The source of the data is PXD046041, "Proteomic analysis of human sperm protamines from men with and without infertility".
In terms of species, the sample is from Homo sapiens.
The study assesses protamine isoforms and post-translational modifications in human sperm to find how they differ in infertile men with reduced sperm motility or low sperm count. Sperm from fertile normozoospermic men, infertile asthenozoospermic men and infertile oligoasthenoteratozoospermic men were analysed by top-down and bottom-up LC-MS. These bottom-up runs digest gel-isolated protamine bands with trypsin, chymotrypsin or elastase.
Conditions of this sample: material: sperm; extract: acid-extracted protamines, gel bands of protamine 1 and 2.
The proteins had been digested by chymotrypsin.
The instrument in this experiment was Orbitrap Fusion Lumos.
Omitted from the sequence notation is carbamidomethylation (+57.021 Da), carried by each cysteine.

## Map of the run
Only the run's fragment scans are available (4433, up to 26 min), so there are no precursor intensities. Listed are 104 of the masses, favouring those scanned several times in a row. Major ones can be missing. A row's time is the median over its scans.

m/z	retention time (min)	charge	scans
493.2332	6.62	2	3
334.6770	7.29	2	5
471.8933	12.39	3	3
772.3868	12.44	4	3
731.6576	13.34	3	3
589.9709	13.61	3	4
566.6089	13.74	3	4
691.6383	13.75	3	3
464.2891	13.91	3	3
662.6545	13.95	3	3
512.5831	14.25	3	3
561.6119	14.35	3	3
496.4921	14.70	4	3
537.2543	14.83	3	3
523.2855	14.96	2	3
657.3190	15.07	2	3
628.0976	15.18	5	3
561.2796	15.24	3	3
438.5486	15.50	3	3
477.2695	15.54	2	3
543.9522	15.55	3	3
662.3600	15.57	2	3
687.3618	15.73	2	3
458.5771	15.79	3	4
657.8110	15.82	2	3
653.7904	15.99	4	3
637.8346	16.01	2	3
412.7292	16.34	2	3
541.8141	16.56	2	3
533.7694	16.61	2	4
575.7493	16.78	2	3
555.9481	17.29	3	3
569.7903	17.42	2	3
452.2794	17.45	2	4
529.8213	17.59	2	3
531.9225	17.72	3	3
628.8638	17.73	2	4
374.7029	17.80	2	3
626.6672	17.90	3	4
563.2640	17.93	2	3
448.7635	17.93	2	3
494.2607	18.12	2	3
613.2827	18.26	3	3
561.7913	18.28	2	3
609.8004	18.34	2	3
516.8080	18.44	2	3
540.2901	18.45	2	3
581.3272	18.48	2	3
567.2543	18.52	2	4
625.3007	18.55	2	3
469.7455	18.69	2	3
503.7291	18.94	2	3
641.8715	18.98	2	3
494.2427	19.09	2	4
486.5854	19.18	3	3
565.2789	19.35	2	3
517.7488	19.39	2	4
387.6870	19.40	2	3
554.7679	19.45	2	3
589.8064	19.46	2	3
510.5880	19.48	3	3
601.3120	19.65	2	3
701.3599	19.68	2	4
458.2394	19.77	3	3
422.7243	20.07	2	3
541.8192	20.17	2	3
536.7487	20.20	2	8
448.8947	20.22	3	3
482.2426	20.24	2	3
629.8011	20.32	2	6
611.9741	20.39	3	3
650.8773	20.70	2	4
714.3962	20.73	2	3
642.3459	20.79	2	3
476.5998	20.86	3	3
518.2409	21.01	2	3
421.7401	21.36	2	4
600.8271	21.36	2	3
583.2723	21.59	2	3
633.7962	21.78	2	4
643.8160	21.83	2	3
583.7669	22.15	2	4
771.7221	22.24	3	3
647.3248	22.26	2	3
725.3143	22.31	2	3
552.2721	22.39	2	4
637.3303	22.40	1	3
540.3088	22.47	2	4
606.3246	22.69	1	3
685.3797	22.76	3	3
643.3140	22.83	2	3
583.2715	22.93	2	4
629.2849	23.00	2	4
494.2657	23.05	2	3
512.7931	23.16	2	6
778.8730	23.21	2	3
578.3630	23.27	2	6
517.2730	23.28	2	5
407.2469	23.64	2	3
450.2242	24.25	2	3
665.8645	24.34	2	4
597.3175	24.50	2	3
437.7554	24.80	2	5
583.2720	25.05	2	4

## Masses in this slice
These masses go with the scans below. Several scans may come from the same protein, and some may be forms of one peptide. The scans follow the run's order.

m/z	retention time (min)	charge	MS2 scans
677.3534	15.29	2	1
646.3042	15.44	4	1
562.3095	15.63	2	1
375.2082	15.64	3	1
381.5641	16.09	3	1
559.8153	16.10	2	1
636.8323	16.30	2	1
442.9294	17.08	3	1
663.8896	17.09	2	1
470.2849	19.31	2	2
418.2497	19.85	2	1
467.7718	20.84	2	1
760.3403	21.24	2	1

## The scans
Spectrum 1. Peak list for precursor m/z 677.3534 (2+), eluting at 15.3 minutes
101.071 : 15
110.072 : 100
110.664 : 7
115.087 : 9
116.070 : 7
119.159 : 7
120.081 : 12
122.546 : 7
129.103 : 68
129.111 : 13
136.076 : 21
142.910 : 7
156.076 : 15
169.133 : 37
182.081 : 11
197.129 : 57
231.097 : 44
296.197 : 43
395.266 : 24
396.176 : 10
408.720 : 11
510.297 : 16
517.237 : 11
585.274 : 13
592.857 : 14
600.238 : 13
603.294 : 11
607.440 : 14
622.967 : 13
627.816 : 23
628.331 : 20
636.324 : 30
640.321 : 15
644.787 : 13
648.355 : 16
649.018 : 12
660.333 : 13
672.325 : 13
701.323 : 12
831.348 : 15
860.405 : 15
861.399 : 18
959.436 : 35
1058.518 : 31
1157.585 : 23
Annotation: 231.097: y2+ +PD, 959.436: y9+, 1058.518: y10+ +V, 1157.585: y11+ +V, 627.816: y12++ +P, 197.129: b2+ +VP, 296.197: b3+ +V, 395.266: b4+ +V, 169.133: a2+, 101.071: imm Q
Best hit: VPVVVDSKGQNPD, 90%
Protein: Ciliary microtubule inner protein 3 (CIMIP3, X6R8D5)

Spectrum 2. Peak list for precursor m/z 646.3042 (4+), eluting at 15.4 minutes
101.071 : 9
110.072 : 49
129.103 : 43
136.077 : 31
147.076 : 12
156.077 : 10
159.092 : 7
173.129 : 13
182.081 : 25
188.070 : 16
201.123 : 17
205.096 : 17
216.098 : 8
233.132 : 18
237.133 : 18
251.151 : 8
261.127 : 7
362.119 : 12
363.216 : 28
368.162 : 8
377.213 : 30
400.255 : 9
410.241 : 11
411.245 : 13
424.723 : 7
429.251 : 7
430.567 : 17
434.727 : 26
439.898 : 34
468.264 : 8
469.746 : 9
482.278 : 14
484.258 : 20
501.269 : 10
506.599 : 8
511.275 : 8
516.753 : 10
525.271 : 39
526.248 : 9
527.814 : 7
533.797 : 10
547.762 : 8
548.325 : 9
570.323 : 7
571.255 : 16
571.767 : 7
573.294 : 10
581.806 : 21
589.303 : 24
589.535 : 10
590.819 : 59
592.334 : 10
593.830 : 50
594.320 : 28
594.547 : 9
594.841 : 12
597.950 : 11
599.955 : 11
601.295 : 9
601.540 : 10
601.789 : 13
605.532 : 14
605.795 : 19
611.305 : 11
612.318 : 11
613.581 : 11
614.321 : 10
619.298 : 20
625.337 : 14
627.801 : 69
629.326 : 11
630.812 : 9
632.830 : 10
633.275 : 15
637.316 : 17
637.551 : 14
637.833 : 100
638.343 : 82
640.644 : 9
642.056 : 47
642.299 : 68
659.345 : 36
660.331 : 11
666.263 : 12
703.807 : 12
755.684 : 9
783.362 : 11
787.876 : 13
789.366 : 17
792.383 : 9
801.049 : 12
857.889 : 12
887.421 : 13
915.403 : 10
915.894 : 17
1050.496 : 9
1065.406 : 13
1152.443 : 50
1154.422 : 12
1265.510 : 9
Annotation: 182.081: y1+ +Y, 1065.406: y8+, 1152.443: y9+ +S, 1265.510: y10+ +L, 633.275: y10++, 857.889: y14++, 915.403: y15++ +D, 377.213: b6++, 434.727: b7++ +D, 484.258: b8++ +V, 533.797: b9++ +V, 590.819: b10++ +N, 659.345: b11++ +H, 439.898: b11+++, 506.599: b13+++ +LS, 801.049: b20+++, 251.151: b4-H2O++, 581.806: b10-H2O++, 642.056: precursor-NH3++++, 110.072: imm H, 136.077: imm Y
Best hit: RAKYPHDVVNHLSCDEARN[Deamidated]HY, 25% or other, 75%
Protein: Sperm acrosome-associated protein 9 (SPACA9, Q96E40), if the peptide is right

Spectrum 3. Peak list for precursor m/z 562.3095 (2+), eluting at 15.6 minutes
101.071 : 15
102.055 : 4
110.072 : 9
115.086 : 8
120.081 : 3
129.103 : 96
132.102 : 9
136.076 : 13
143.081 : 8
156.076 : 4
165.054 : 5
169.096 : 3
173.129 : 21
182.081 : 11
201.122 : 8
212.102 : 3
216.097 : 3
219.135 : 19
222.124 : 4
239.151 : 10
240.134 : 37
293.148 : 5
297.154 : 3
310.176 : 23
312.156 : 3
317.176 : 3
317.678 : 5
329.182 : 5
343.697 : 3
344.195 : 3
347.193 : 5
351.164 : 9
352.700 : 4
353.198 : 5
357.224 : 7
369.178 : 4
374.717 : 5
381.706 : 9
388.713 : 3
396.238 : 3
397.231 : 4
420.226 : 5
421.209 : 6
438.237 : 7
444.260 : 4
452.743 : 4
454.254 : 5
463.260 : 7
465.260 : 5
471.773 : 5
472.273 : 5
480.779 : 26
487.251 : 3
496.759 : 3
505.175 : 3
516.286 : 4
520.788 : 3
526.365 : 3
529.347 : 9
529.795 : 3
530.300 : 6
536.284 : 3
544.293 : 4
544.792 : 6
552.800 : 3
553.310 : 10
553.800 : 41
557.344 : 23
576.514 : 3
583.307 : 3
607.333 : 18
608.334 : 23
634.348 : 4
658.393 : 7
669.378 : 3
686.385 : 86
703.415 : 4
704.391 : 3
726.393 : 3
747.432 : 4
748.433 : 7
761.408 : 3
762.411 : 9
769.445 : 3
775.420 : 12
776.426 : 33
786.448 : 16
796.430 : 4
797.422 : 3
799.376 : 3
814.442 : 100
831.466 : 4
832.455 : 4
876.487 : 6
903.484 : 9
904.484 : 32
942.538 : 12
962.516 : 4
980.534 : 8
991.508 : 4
Annotation: 182.081: y1+ +Y, 310.176: y2+ +K, 438.237: y3+ +Q, 201.122: b2+ +SL, 357.224: b3+ +R, 444.260: b4+ +S, 557.344: b5+ +I, 686.385: b6+ +E, 343.697: b6++, 814.442: b7+ +Q, 942.538: b8+ +K, 471.773: b8++, 293.148: y2-NH3+, 420.226: y3-H2O+, 421.209: y3-NH3+, 796.430: b7-H2O+, 797.422: b7-NH3+, 463.260: b8-NH3++, 173.129: a2+, 529.347: a5+, 658.393: a6+, 786.448: a7+, 553.310: precursor-H2O++, 553.800: precursor-NH3++, 101.071: imm Q, 102.055: imm E, 136.076: imm Y, 472.273: b8++ M+1
Best hit: SLRSIEQKY, 99%
Protein: Sperm acrosome-associated protein 9 (SPACA9, Q96E40)

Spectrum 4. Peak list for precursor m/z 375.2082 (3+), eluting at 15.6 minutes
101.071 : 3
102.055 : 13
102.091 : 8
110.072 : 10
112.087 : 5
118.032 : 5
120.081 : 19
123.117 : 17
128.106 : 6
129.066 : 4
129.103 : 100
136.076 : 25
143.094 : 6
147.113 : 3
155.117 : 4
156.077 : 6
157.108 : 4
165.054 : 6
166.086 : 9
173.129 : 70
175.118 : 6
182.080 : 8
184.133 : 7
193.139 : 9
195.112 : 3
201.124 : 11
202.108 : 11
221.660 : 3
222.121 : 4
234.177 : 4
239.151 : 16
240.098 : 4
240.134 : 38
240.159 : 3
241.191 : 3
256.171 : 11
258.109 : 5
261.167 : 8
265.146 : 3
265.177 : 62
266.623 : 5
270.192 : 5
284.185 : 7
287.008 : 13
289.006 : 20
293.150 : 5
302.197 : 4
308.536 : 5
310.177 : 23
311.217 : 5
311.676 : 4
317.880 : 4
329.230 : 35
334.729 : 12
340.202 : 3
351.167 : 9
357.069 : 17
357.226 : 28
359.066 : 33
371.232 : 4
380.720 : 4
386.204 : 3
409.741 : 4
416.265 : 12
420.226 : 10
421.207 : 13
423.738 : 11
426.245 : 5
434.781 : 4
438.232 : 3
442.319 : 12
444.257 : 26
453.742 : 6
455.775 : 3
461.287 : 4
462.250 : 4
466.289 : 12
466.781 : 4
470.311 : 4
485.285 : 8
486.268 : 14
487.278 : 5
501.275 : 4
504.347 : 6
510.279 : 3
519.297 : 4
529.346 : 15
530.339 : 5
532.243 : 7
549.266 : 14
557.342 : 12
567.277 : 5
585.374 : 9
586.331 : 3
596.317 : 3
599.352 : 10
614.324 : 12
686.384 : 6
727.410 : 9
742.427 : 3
Same neutral mass as scan 3, at another charge and at about the same time. Recurring here: scan 3's b2+, b3+, b4+, b5+, b6+, y1+, y2+ and y3+.
Annotation: 182.080: y1+ +Y, 310.177: y2+ +K, 438.232: y3+ +Q, 567.277: y4+ +E, 462.250: y7++ +RSI, 201.124: b2+ +SL, 357.226: b3+ +R, 444.257: b4+ +S, 557.342: b5+ +I, 686.384: b6+ +E, 293.150: y2-NH3+, 420.226: y3-H2O+, 421.207: y3-NH3+, 549.266: y4-H2O+, 453.742: y7-NH3++, 510.279: y8-NH3++, 340.202: b3-NH3+, 426.245: b4-H2O+, 173.129: a2+, 329.230: a3+, 416.265: a4+, 529.346: a5+, 386.204: internal-EQK, 470.311: internal-LRSI, 486.268: internal-RSIE, 101.071: imm Q, 102.055: imm E, 112.087: imm R-NH3, 136.076: imm Y
Best hit: SLRSIEQKY, 99%
Protein: Sperm acrosome-associated protein 9 (SPACA9, Q96E40)

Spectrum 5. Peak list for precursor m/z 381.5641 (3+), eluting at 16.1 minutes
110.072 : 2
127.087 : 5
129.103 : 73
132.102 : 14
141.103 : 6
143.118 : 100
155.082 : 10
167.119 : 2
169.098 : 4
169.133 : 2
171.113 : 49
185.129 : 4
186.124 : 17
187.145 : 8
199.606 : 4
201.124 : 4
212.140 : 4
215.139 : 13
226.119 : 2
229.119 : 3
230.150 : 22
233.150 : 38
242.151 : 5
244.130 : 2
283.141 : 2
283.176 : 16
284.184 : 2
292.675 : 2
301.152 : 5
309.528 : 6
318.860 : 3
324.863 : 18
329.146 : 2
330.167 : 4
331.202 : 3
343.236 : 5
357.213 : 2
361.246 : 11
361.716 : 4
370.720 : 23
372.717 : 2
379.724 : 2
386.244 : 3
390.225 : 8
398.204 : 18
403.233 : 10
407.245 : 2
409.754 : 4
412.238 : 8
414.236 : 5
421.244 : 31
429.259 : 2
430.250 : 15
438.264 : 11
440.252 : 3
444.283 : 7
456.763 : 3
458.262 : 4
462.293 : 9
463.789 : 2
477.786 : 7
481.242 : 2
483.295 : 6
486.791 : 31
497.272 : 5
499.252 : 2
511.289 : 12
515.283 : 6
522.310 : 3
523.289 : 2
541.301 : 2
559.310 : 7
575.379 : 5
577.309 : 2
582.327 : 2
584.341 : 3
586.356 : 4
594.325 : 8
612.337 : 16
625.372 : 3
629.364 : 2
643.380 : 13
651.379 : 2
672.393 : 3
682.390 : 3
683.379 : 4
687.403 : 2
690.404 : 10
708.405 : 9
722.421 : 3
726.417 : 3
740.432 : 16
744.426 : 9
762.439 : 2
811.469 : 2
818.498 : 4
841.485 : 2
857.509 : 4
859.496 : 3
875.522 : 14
Annotation: 132.102: y1+ +L, 331.202: y3+ +QA, 586.356: y6+ +LAA, 687.403: y7+ +T, 744.426: y8+ +G, 740.432: b8+, 370.720: b8++, 811.469: b9+ +A, 185.129: y2-H2O+, 726.417: y8-H2O+, 127.087: b2-NH3++, 722.421: b8-H2O+, 361.716: b8-H2O++, 497.272: b11-NH3++
Best hit: LRGAGTLAAQAL at M+1, 45% or other, 55%
Protein: Cytochrome c oxidase subunit 5B, mitochondrial (COX5B, P10606), if the peptide is right

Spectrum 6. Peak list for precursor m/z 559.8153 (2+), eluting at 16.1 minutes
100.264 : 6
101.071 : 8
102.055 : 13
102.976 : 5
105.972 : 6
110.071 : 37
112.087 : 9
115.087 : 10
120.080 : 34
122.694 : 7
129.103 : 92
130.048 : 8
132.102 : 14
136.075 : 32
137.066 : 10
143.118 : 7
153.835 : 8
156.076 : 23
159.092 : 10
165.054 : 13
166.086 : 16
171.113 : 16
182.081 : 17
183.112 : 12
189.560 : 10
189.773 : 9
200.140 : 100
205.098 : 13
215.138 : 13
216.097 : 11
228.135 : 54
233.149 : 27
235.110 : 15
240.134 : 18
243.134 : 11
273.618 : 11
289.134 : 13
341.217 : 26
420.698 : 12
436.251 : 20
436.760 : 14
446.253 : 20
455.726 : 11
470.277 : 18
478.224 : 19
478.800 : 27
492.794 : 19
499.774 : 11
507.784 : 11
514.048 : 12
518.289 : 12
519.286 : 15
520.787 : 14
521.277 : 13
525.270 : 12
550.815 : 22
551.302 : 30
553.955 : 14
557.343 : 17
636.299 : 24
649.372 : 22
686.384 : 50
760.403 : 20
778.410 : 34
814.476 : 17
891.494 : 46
Annotation: 132.102: y1+ +L, 233.149: y2+ +T, 521.277: y4+ +CK, 649.372: y5+ +K, 778.410: y6+ +E, 891.494: y7+ +L, 446.253: y7++, 228.135: b2+ +NL, 341.217: b3+ +L, 215.138: y2-H2O+, 760.403: y6-H2O+, 200.140: a2+, 550.815: precursor-H2O++, 551.302: precursor-NH3++, 102.055: imm E
Best hit: NLLEKCKTL, 99%
Protein: Sperm acrosome-associated protein 9 (SPACA9, Q96E40)

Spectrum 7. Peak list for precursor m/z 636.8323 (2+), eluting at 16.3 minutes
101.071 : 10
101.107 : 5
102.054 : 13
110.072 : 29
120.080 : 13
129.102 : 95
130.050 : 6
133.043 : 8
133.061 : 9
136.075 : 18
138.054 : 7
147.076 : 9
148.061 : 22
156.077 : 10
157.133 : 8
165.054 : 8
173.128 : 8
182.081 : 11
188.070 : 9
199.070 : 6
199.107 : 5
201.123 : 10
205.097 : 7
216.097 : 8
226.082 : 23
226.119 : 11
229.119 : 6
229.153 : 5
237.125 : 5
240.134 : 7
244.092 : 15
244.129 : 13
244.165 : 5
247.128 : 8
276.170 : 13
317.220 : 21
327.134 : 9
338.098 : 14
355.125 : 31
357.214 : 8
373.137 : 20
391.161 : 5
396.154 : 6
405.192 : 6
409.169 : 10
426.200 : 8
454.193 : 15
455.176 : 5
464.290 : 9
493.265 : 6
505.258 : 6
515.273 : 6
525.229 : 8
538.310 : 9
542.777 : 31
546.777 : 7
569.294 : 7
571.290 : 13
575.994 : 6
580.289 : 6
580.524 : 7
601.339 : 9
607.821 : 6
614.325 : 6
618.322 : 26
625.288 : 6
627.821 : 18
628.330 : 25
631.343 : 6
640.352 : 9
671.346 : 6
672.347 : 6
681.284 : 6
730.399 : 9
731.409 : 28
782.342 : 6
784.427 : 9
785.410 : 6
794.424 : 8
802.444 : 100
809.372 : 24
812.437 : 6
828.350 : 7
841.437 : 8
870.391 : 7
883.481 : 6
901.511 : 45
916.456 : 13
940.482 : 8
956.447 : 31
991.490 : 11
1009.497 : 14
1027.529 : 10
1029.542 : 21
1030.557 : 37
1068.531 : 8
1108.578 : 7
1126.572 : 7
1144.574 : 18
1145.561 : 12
Annotation: 317.220: y3+ +KGL, 464.290: y4+ +F, 601.339: y5+ +H, 730.399: y6+ +E, 916.456: y8+ +GE, 1029.542: y9+ +L, 515.273: y9++, 1144.574: y10+ +D, 244.129: b2+ +KD, 357.214: b3+ +L, 809.372: b7+, 405.192: b7++, 956.447: b8+ +F, 542.777: b9++ +K, 571.290: b10++ +G, 841.437: y7-H2O+, 1126.572: y10-H2O+, 226.119: b2-H2O+, 101.107: a1+, 627.821: precursor-H2O++, 628.330: precursor-NH3++, 396.154: internal-EEH, 102.054: imm E, 110.072: imm H, 120.080: imm F
Best hit: KDLGEEHFKGL, 99%
Protein: Albumin (ALB, P02769, Bos taurus), a common contaminant

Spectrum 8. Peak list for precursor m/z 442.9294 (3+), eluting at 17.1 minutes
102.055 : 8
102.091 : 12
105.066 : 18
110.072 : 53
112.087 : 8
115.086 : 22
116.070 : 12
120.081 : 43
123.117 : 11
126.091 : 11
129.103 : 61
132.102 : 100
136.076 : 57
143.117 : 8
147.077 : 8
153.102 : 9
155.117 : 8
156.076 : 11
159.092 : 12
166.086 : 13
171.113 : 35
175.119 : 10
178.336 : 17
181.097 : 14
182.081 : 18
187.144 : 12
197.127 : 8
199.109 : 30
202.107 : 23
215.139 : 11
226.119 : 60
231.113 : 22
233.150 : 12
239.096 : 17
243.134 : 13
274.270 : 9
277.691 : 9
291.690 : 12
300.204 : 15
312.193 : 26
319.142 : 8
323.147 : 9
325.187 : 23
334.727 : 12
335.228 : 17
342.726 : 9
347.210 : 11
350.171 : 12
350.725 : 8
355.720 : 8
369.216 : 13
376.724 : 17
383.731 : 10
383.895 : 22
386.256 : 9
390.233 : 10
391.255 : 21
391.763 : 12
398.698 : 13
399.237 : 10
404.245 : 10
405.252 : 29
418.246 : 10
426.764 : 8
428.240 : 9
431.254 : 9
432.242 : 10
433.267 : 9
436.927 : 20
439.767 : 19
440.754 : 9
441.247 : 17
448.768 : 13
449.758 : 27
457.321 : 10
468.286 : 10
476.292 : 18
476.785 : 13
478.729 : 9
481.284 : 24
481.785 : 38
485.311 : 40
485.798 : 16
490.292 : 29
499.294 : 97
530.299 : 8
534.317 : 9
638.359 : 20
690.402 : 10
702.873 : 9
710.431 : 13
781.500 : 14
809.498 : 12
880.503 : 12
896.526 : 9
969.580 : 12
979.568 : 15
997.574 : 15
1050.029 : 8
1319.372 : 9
Annotation: 132.102: y1+ +L, 233.150: y2+ +T, 431.254: y4+ +TP, 386.256: b3+ +TRK, 485.311: b4+ +V, 291.690: b5++ +P, 710.431: b6+ +Q, 355.720: b6++, 809.498: b7+ +V, 405.252: b7++, 896.526: b8+ +S, 448.768: b8++, 997.574: b9+ +T, 499.294: b9++, 215.139: y2-H2O+, 312.193: y3-H2O+, 468.286: b4-NH3+, 347.210: b6-NH3++, 439.767: b8-H2O++, 979.568: b9-H2O+, 490.292: b9-H2O++, 457.321: a4+, 781.500: a7+, 969.580: a9+, 436.927: precursor-H2O+++, 325.187: internal-VPQ, 112.087: imm R-NH3
Best hit: TRKVPQVSTPTL, 99%
Protein: Albumin (ALB, P02769, Bos taurus), a common contaminant

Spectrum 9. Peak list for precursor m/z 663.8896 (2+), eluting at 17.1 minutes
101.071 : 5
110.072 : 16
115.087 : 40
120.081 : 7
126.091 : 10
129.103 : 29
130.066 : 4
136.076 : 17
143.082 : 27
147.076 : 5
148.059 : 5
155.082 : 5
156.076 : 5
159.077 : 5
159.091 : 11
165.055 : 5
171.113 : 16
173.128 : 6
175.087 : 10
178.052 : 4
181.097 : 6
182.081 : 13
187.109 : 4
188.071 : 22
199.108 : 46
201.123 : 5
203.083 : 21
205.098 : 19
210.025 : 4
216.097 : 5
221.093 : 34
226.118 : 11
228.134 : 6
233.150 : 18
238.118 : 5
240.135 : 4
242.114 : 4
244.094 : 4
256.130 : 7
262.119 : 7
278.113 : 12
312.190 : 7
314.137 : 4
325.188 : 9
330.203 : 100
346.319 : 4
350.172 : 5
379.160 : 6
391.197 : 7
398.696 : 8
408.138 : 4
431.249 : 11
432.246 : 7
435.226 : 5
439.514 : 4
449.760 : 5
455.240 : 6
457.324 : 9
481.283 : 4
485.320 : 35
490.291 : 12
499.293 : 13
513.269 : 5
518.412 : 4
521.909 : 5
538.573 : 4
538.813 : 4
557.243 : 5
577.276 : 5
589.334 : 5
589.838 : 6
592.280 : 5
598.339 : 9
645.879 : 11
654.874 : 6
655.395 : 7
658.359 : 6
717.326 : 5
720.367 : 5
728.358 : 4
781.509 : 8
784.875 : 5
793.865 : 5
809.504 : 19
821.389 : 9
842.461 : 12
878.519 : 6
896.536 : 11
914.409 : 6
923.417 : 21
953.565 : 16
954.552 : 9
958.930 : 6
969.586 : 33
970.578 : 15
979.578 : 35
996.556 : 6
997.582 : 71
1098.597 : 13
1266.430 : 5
The same neutral mass as scan 8, at another charge and at about the same time. Shared peaks include that scan's b4+, b7+, b8+, b9+, b9++, y2+ and y4+.
Annotation: 233.150: y2+ +TL, 330.203: y3+ +P, 431.249: y4+ +T, 842.461: y8+, 485.320: b4+, 809.504: b7+ +PQV, 896.536: b8+ +S, 997.582: b9+ +T, 499.293: b9++, 598.339: b11++ +PT, 312.190: y3-H2O+, 878.519: b8-H2O+, 979.578: b9-H2O+, 490.291: b9-H2O++, 538.813: b10-H2O++, 589.334: b11-H2O++, 589.838: b11-NH3++, 457.324: a4+, 781.509: a7+, 969.586: a9+, 325.188: internal-VPQ, 513.269: internal-PQVST, 101.071: imm Q
Best hit: TRKVPQVSTPTL, 99%
Protein: Albumin (ALB, P02769, Bos taurus), a common contaminant

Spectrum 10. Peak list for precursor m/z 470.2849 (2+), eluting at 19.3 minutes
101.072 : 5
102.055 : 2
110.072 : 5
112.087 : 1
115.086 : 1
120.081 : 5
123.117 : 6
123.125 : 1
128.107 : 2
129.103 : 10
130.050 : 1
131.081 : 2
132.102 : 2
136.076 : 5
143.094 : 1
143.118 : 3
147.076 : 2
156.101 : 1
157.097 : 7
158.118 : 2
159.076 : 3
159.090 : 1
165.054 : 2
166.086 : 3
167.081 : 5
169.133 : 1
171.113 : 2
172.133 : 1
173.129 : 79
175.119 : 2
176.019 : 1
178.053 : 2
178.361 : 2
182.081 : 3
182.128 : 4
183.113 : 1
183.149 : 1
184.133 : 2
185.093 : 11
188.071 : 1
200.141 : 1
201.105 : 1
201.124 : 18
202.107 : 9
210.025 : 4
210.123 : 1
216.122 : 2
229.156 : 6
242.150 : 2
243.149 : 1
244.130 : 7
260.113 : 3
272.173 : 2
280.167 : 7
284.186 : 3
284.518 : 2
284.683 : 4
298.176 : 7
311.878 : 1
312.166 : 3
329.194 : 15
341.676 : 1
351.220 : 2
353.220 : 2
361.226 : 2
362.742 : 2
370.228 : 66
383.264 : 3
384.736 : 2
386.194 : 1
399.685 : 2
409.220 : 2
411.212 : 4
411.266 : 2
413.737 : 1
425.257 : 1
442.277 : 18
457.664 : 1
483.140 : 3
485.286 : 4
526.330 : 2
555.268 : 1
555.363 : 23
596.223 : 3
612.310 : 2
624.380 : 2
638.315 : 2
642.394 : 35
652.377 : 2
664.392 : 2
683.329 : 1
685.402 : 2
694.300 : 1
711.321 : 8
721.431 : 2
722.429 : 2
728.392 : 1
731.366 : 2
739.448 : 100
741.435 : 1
Annotation: 175.119: y1+ +R, 272.173: y2+ +P, 329.194: y3+ +G, 442.277: y4+ +L, 555.363: y5+ +L, 642.394: y6+ +S, 739.448: y7+ +P, 370.228: y7++, 201.124: b2+ +TV, 298.176: b3+ +P, 312.166: y3-NH3+, 624.380: y6-H2O+, 721.431: y7-H2O+, 361.226: y7-H2O++, 183.113: b2-H2O+, 280.167: b3-H2O+, 173.129: a2+, 143.118: internal-LG-CO, 157.097: internal-PS-CO, 167.081: internal-PS-H2O, 171.113: internal-LG, 185.093: internal-PS, 112.087: imm R-NH3
Best hit: TVPSLLGPR, 99%
Protein: Ciliary microtubule associated protein 1B (CIMAP1B, A8MYP8)

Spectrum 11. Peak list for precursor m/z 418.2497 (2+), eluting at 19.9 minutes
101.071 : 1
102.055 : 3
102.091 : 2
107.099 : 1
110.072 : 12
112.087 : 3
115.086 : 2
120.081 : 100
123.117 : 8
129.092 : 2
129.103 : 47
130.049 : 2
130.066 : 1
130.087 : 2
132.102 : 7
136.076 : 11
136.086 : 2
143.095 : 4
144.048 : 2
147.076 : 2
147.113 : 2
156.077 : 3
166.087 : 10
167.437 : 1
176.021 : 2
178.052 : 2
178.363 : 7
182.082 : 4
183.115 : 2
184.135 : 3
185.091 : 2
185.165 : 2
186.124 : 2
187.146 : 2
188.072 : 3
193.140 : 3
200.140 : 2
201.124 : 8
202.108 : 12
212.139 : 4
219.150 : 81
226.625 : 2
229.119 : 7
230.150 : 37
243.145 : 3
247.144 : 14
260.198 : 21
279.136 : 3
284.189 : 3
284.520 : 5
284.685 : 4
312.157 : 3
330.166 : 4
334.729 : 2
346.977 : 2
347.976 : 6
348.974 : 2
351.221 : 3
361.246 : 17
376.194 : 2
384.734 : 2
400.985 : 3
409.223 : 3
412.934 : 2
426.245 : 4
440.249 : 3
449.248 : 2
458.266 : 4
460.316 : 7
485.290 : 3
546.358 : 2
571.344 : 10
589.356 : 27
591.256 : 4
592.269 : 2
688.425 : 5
Annotation: 132.102: y1+ +L, 260.198: y2+ +K, 361.246: y3+ +T, 460.316: y4+ +V, 589.356: y5+ +E, 688.425: y6+ +V, 247.144: b2+ +FV, 571.344: y5-H2O+, 219.150: a2+, 183.115: internal-VT-H2O, 201.124: internal-VT, 212.139: internal-TK-H2O, 229.119: internal-VE, 230.150: internal-TK, 312.157: internal-EVT-H2O, 330.166: internal-EVT, 458.266: internal-EVTK, 102.055: imm E, 120.081: imm F
Best hit: FVEVTKL, 98%
Protein: Albumin (ALB, P02769, Bos taurus), a common contaminant

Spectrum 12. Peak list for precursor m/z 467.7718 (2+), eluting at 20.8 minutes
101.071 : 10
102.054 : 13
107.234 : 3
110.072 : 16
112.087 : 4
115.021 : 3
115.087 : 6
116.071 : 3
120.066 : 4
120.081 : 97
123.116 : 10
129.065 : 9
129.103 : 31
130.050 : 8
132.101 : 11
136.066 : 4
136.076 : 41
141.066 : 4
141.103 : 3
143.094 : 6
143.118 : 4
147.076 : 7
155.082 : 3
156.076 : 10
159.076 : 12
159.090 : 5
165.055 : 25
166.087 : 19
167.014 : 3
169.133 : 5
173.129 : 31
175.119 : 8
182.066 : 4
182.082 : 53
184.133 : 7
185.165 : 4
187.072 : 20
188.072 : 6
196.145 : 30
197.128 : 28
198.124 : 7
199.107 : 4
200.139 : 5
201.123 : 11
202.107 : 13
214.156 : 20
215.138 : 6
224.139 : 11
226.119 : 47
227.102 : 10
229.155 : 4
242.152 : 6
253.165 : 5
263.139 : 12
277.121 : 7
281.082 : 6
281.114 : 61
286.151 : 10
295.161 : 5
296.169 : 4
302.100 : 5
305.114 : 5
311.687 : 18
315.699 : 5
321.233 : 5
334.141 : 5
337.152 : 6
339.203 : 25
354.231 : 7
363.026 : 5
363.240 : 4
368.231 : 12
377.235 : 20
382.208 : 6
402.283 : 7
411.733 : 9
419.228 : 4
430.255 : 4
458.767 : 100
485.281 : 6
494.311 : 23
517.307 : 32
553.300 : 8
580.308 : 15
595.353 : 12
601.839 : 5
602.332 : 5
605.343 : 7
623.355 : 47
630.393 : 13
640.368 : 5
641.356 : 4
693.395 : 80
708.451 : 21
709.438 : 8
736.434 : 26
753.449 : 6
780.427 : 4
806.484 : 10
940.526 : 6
Annotation: 182.082: y1+ +Y, 295.161: y2+ +L, 580.308: y4+ +RE, 693.395: y5+ +L, 806.484: y6+ +I, 242.152: b2+ +QI, 640.368: b5+ +LRE, 753.449: b6+ +L, 377.235: b6++, 224.139: b2-H2O+, 494.311: b4-NH3+, 623.355: b5-NH3+, 311.687: b5-H2O++, 736.434: b6-NH3+, 368.231: b6-H2O++, 101.071: a1+, 214.156: a2+, 458.767: precursor-H2O++, 102.054: imm E, 112.087: imm R-NH3, 136.076: imm Y
Best hit: QILRELY, 98%
Protein: Protein CFAP144P1 (CFAP144P1, Q6ZVS7) (or a close relative)

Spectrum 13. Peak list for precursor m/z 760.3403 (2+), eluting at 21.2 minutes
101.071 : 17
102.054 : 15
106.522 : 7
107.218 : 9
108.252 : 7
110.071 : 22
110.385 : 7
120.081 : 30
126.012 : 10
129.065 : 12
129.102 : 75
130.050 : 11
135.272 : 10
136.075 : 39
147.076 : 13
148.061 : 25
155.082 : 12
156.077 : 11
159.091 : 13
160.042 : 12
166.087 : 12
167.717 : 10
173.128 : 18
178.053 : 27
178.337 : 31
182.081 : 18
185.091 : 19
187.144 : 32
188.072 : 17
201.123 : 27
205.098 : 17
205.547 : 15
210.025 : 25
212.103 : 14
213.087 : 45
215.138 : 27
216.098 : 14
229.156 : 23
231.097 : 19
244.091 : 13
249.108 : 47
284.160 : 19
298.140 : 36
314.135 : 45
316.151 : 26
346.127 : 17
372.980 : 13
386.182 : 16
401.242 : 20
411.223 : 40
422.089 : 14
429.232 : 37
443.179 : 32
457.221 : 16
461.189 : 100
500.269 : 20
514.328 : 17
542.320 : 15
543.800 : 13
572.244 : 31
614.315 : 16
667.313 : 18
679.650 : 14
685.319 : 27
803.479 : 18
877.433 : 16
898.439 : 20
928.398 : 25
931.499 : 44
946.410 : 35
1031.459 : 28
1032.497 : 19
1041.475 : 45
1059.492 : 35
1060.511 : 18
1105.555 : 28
Annotation: 148.061: y1+ +E, 249.108: y2+ +T, 461.189: y4+ +PD, 386.182: b3+ +TFH, 457.221: b4+ +A, 572.244: b5+ +D, 946.410: b8+ +ICT, 1059.492: b9+ +L, 130.050: y1-H2O+, 231.097: y2-H2O+, 346.127: y3-H2O+, 443.179: y4-H2O+, 667.313: b6-H2O+, 928.398: b8-H2O+, 1041.475: b9-H2O+, 314.135: internal-PDT, 102.054: imm E, 110.071: imm H, 120.081: imm F
Best hit: TFHADICTLPDTE, 99%
Protein: Albumin (ALB, P02769, Bos taurus), a common contaminant

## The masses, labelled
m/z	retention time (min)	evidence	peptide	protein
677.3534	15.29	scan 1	VPVVVDSKGQNPD	CIMIP3
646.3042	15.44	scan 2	RAKYPHDVVNHLSCDEARN[Deamidated]HY (only a guess)	SPACA9, if the peptide is right
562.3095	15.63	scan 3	SLRSIEQKY	SPACA9
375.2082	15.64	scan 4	SLRSIEQKY	SPACA9
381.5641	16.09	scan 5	LRGAGTLAAQAL at M+1 (only a guess)	COX5B, if the peptide is right
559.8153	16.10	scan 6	NLLEKCKTL	SPACA9
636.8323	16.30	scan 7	KDLGEEHFKGL	ALB of Bos taurus, a contaminant
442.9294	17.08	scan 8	TRKVPQVSTPTL	ALB of Bos taurus, a contaminant
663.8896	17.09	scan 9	TRKVPQVSTPTL	ALB of Bos taurus, a contaminant
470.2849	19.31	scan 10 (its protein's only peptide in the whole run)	TVPSLLGPR	CIMAP1B (rests on one peptide)
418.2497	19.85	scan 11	FVEVTKL	ALB of Bos taurus, a contaminant
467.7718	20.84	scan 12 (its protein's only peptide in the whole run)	QILRELY	CFAP144P1 (or a close relative) (rests on one peptide)
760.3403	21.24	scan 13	TFHADICTLPDTE	ALB of Bos taurus, a contaminant

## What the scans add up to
- Scans 3, 4 and 6: 2 peptides of Sperm acrosome-associated protein 9 (SPACA9, Q96E40). These scans cover residues 7-15 and 95-103 of its 222 residues. Scan 2 may belong here too.
- Scans 7, 8, 9, 11 and 13: 4 peptides of Albumin (ALB, P02769, Bos taurus), a common contaminant. These scans cover residues 36-46, 251-257, 435-446 and 531-543 of its 607 residues.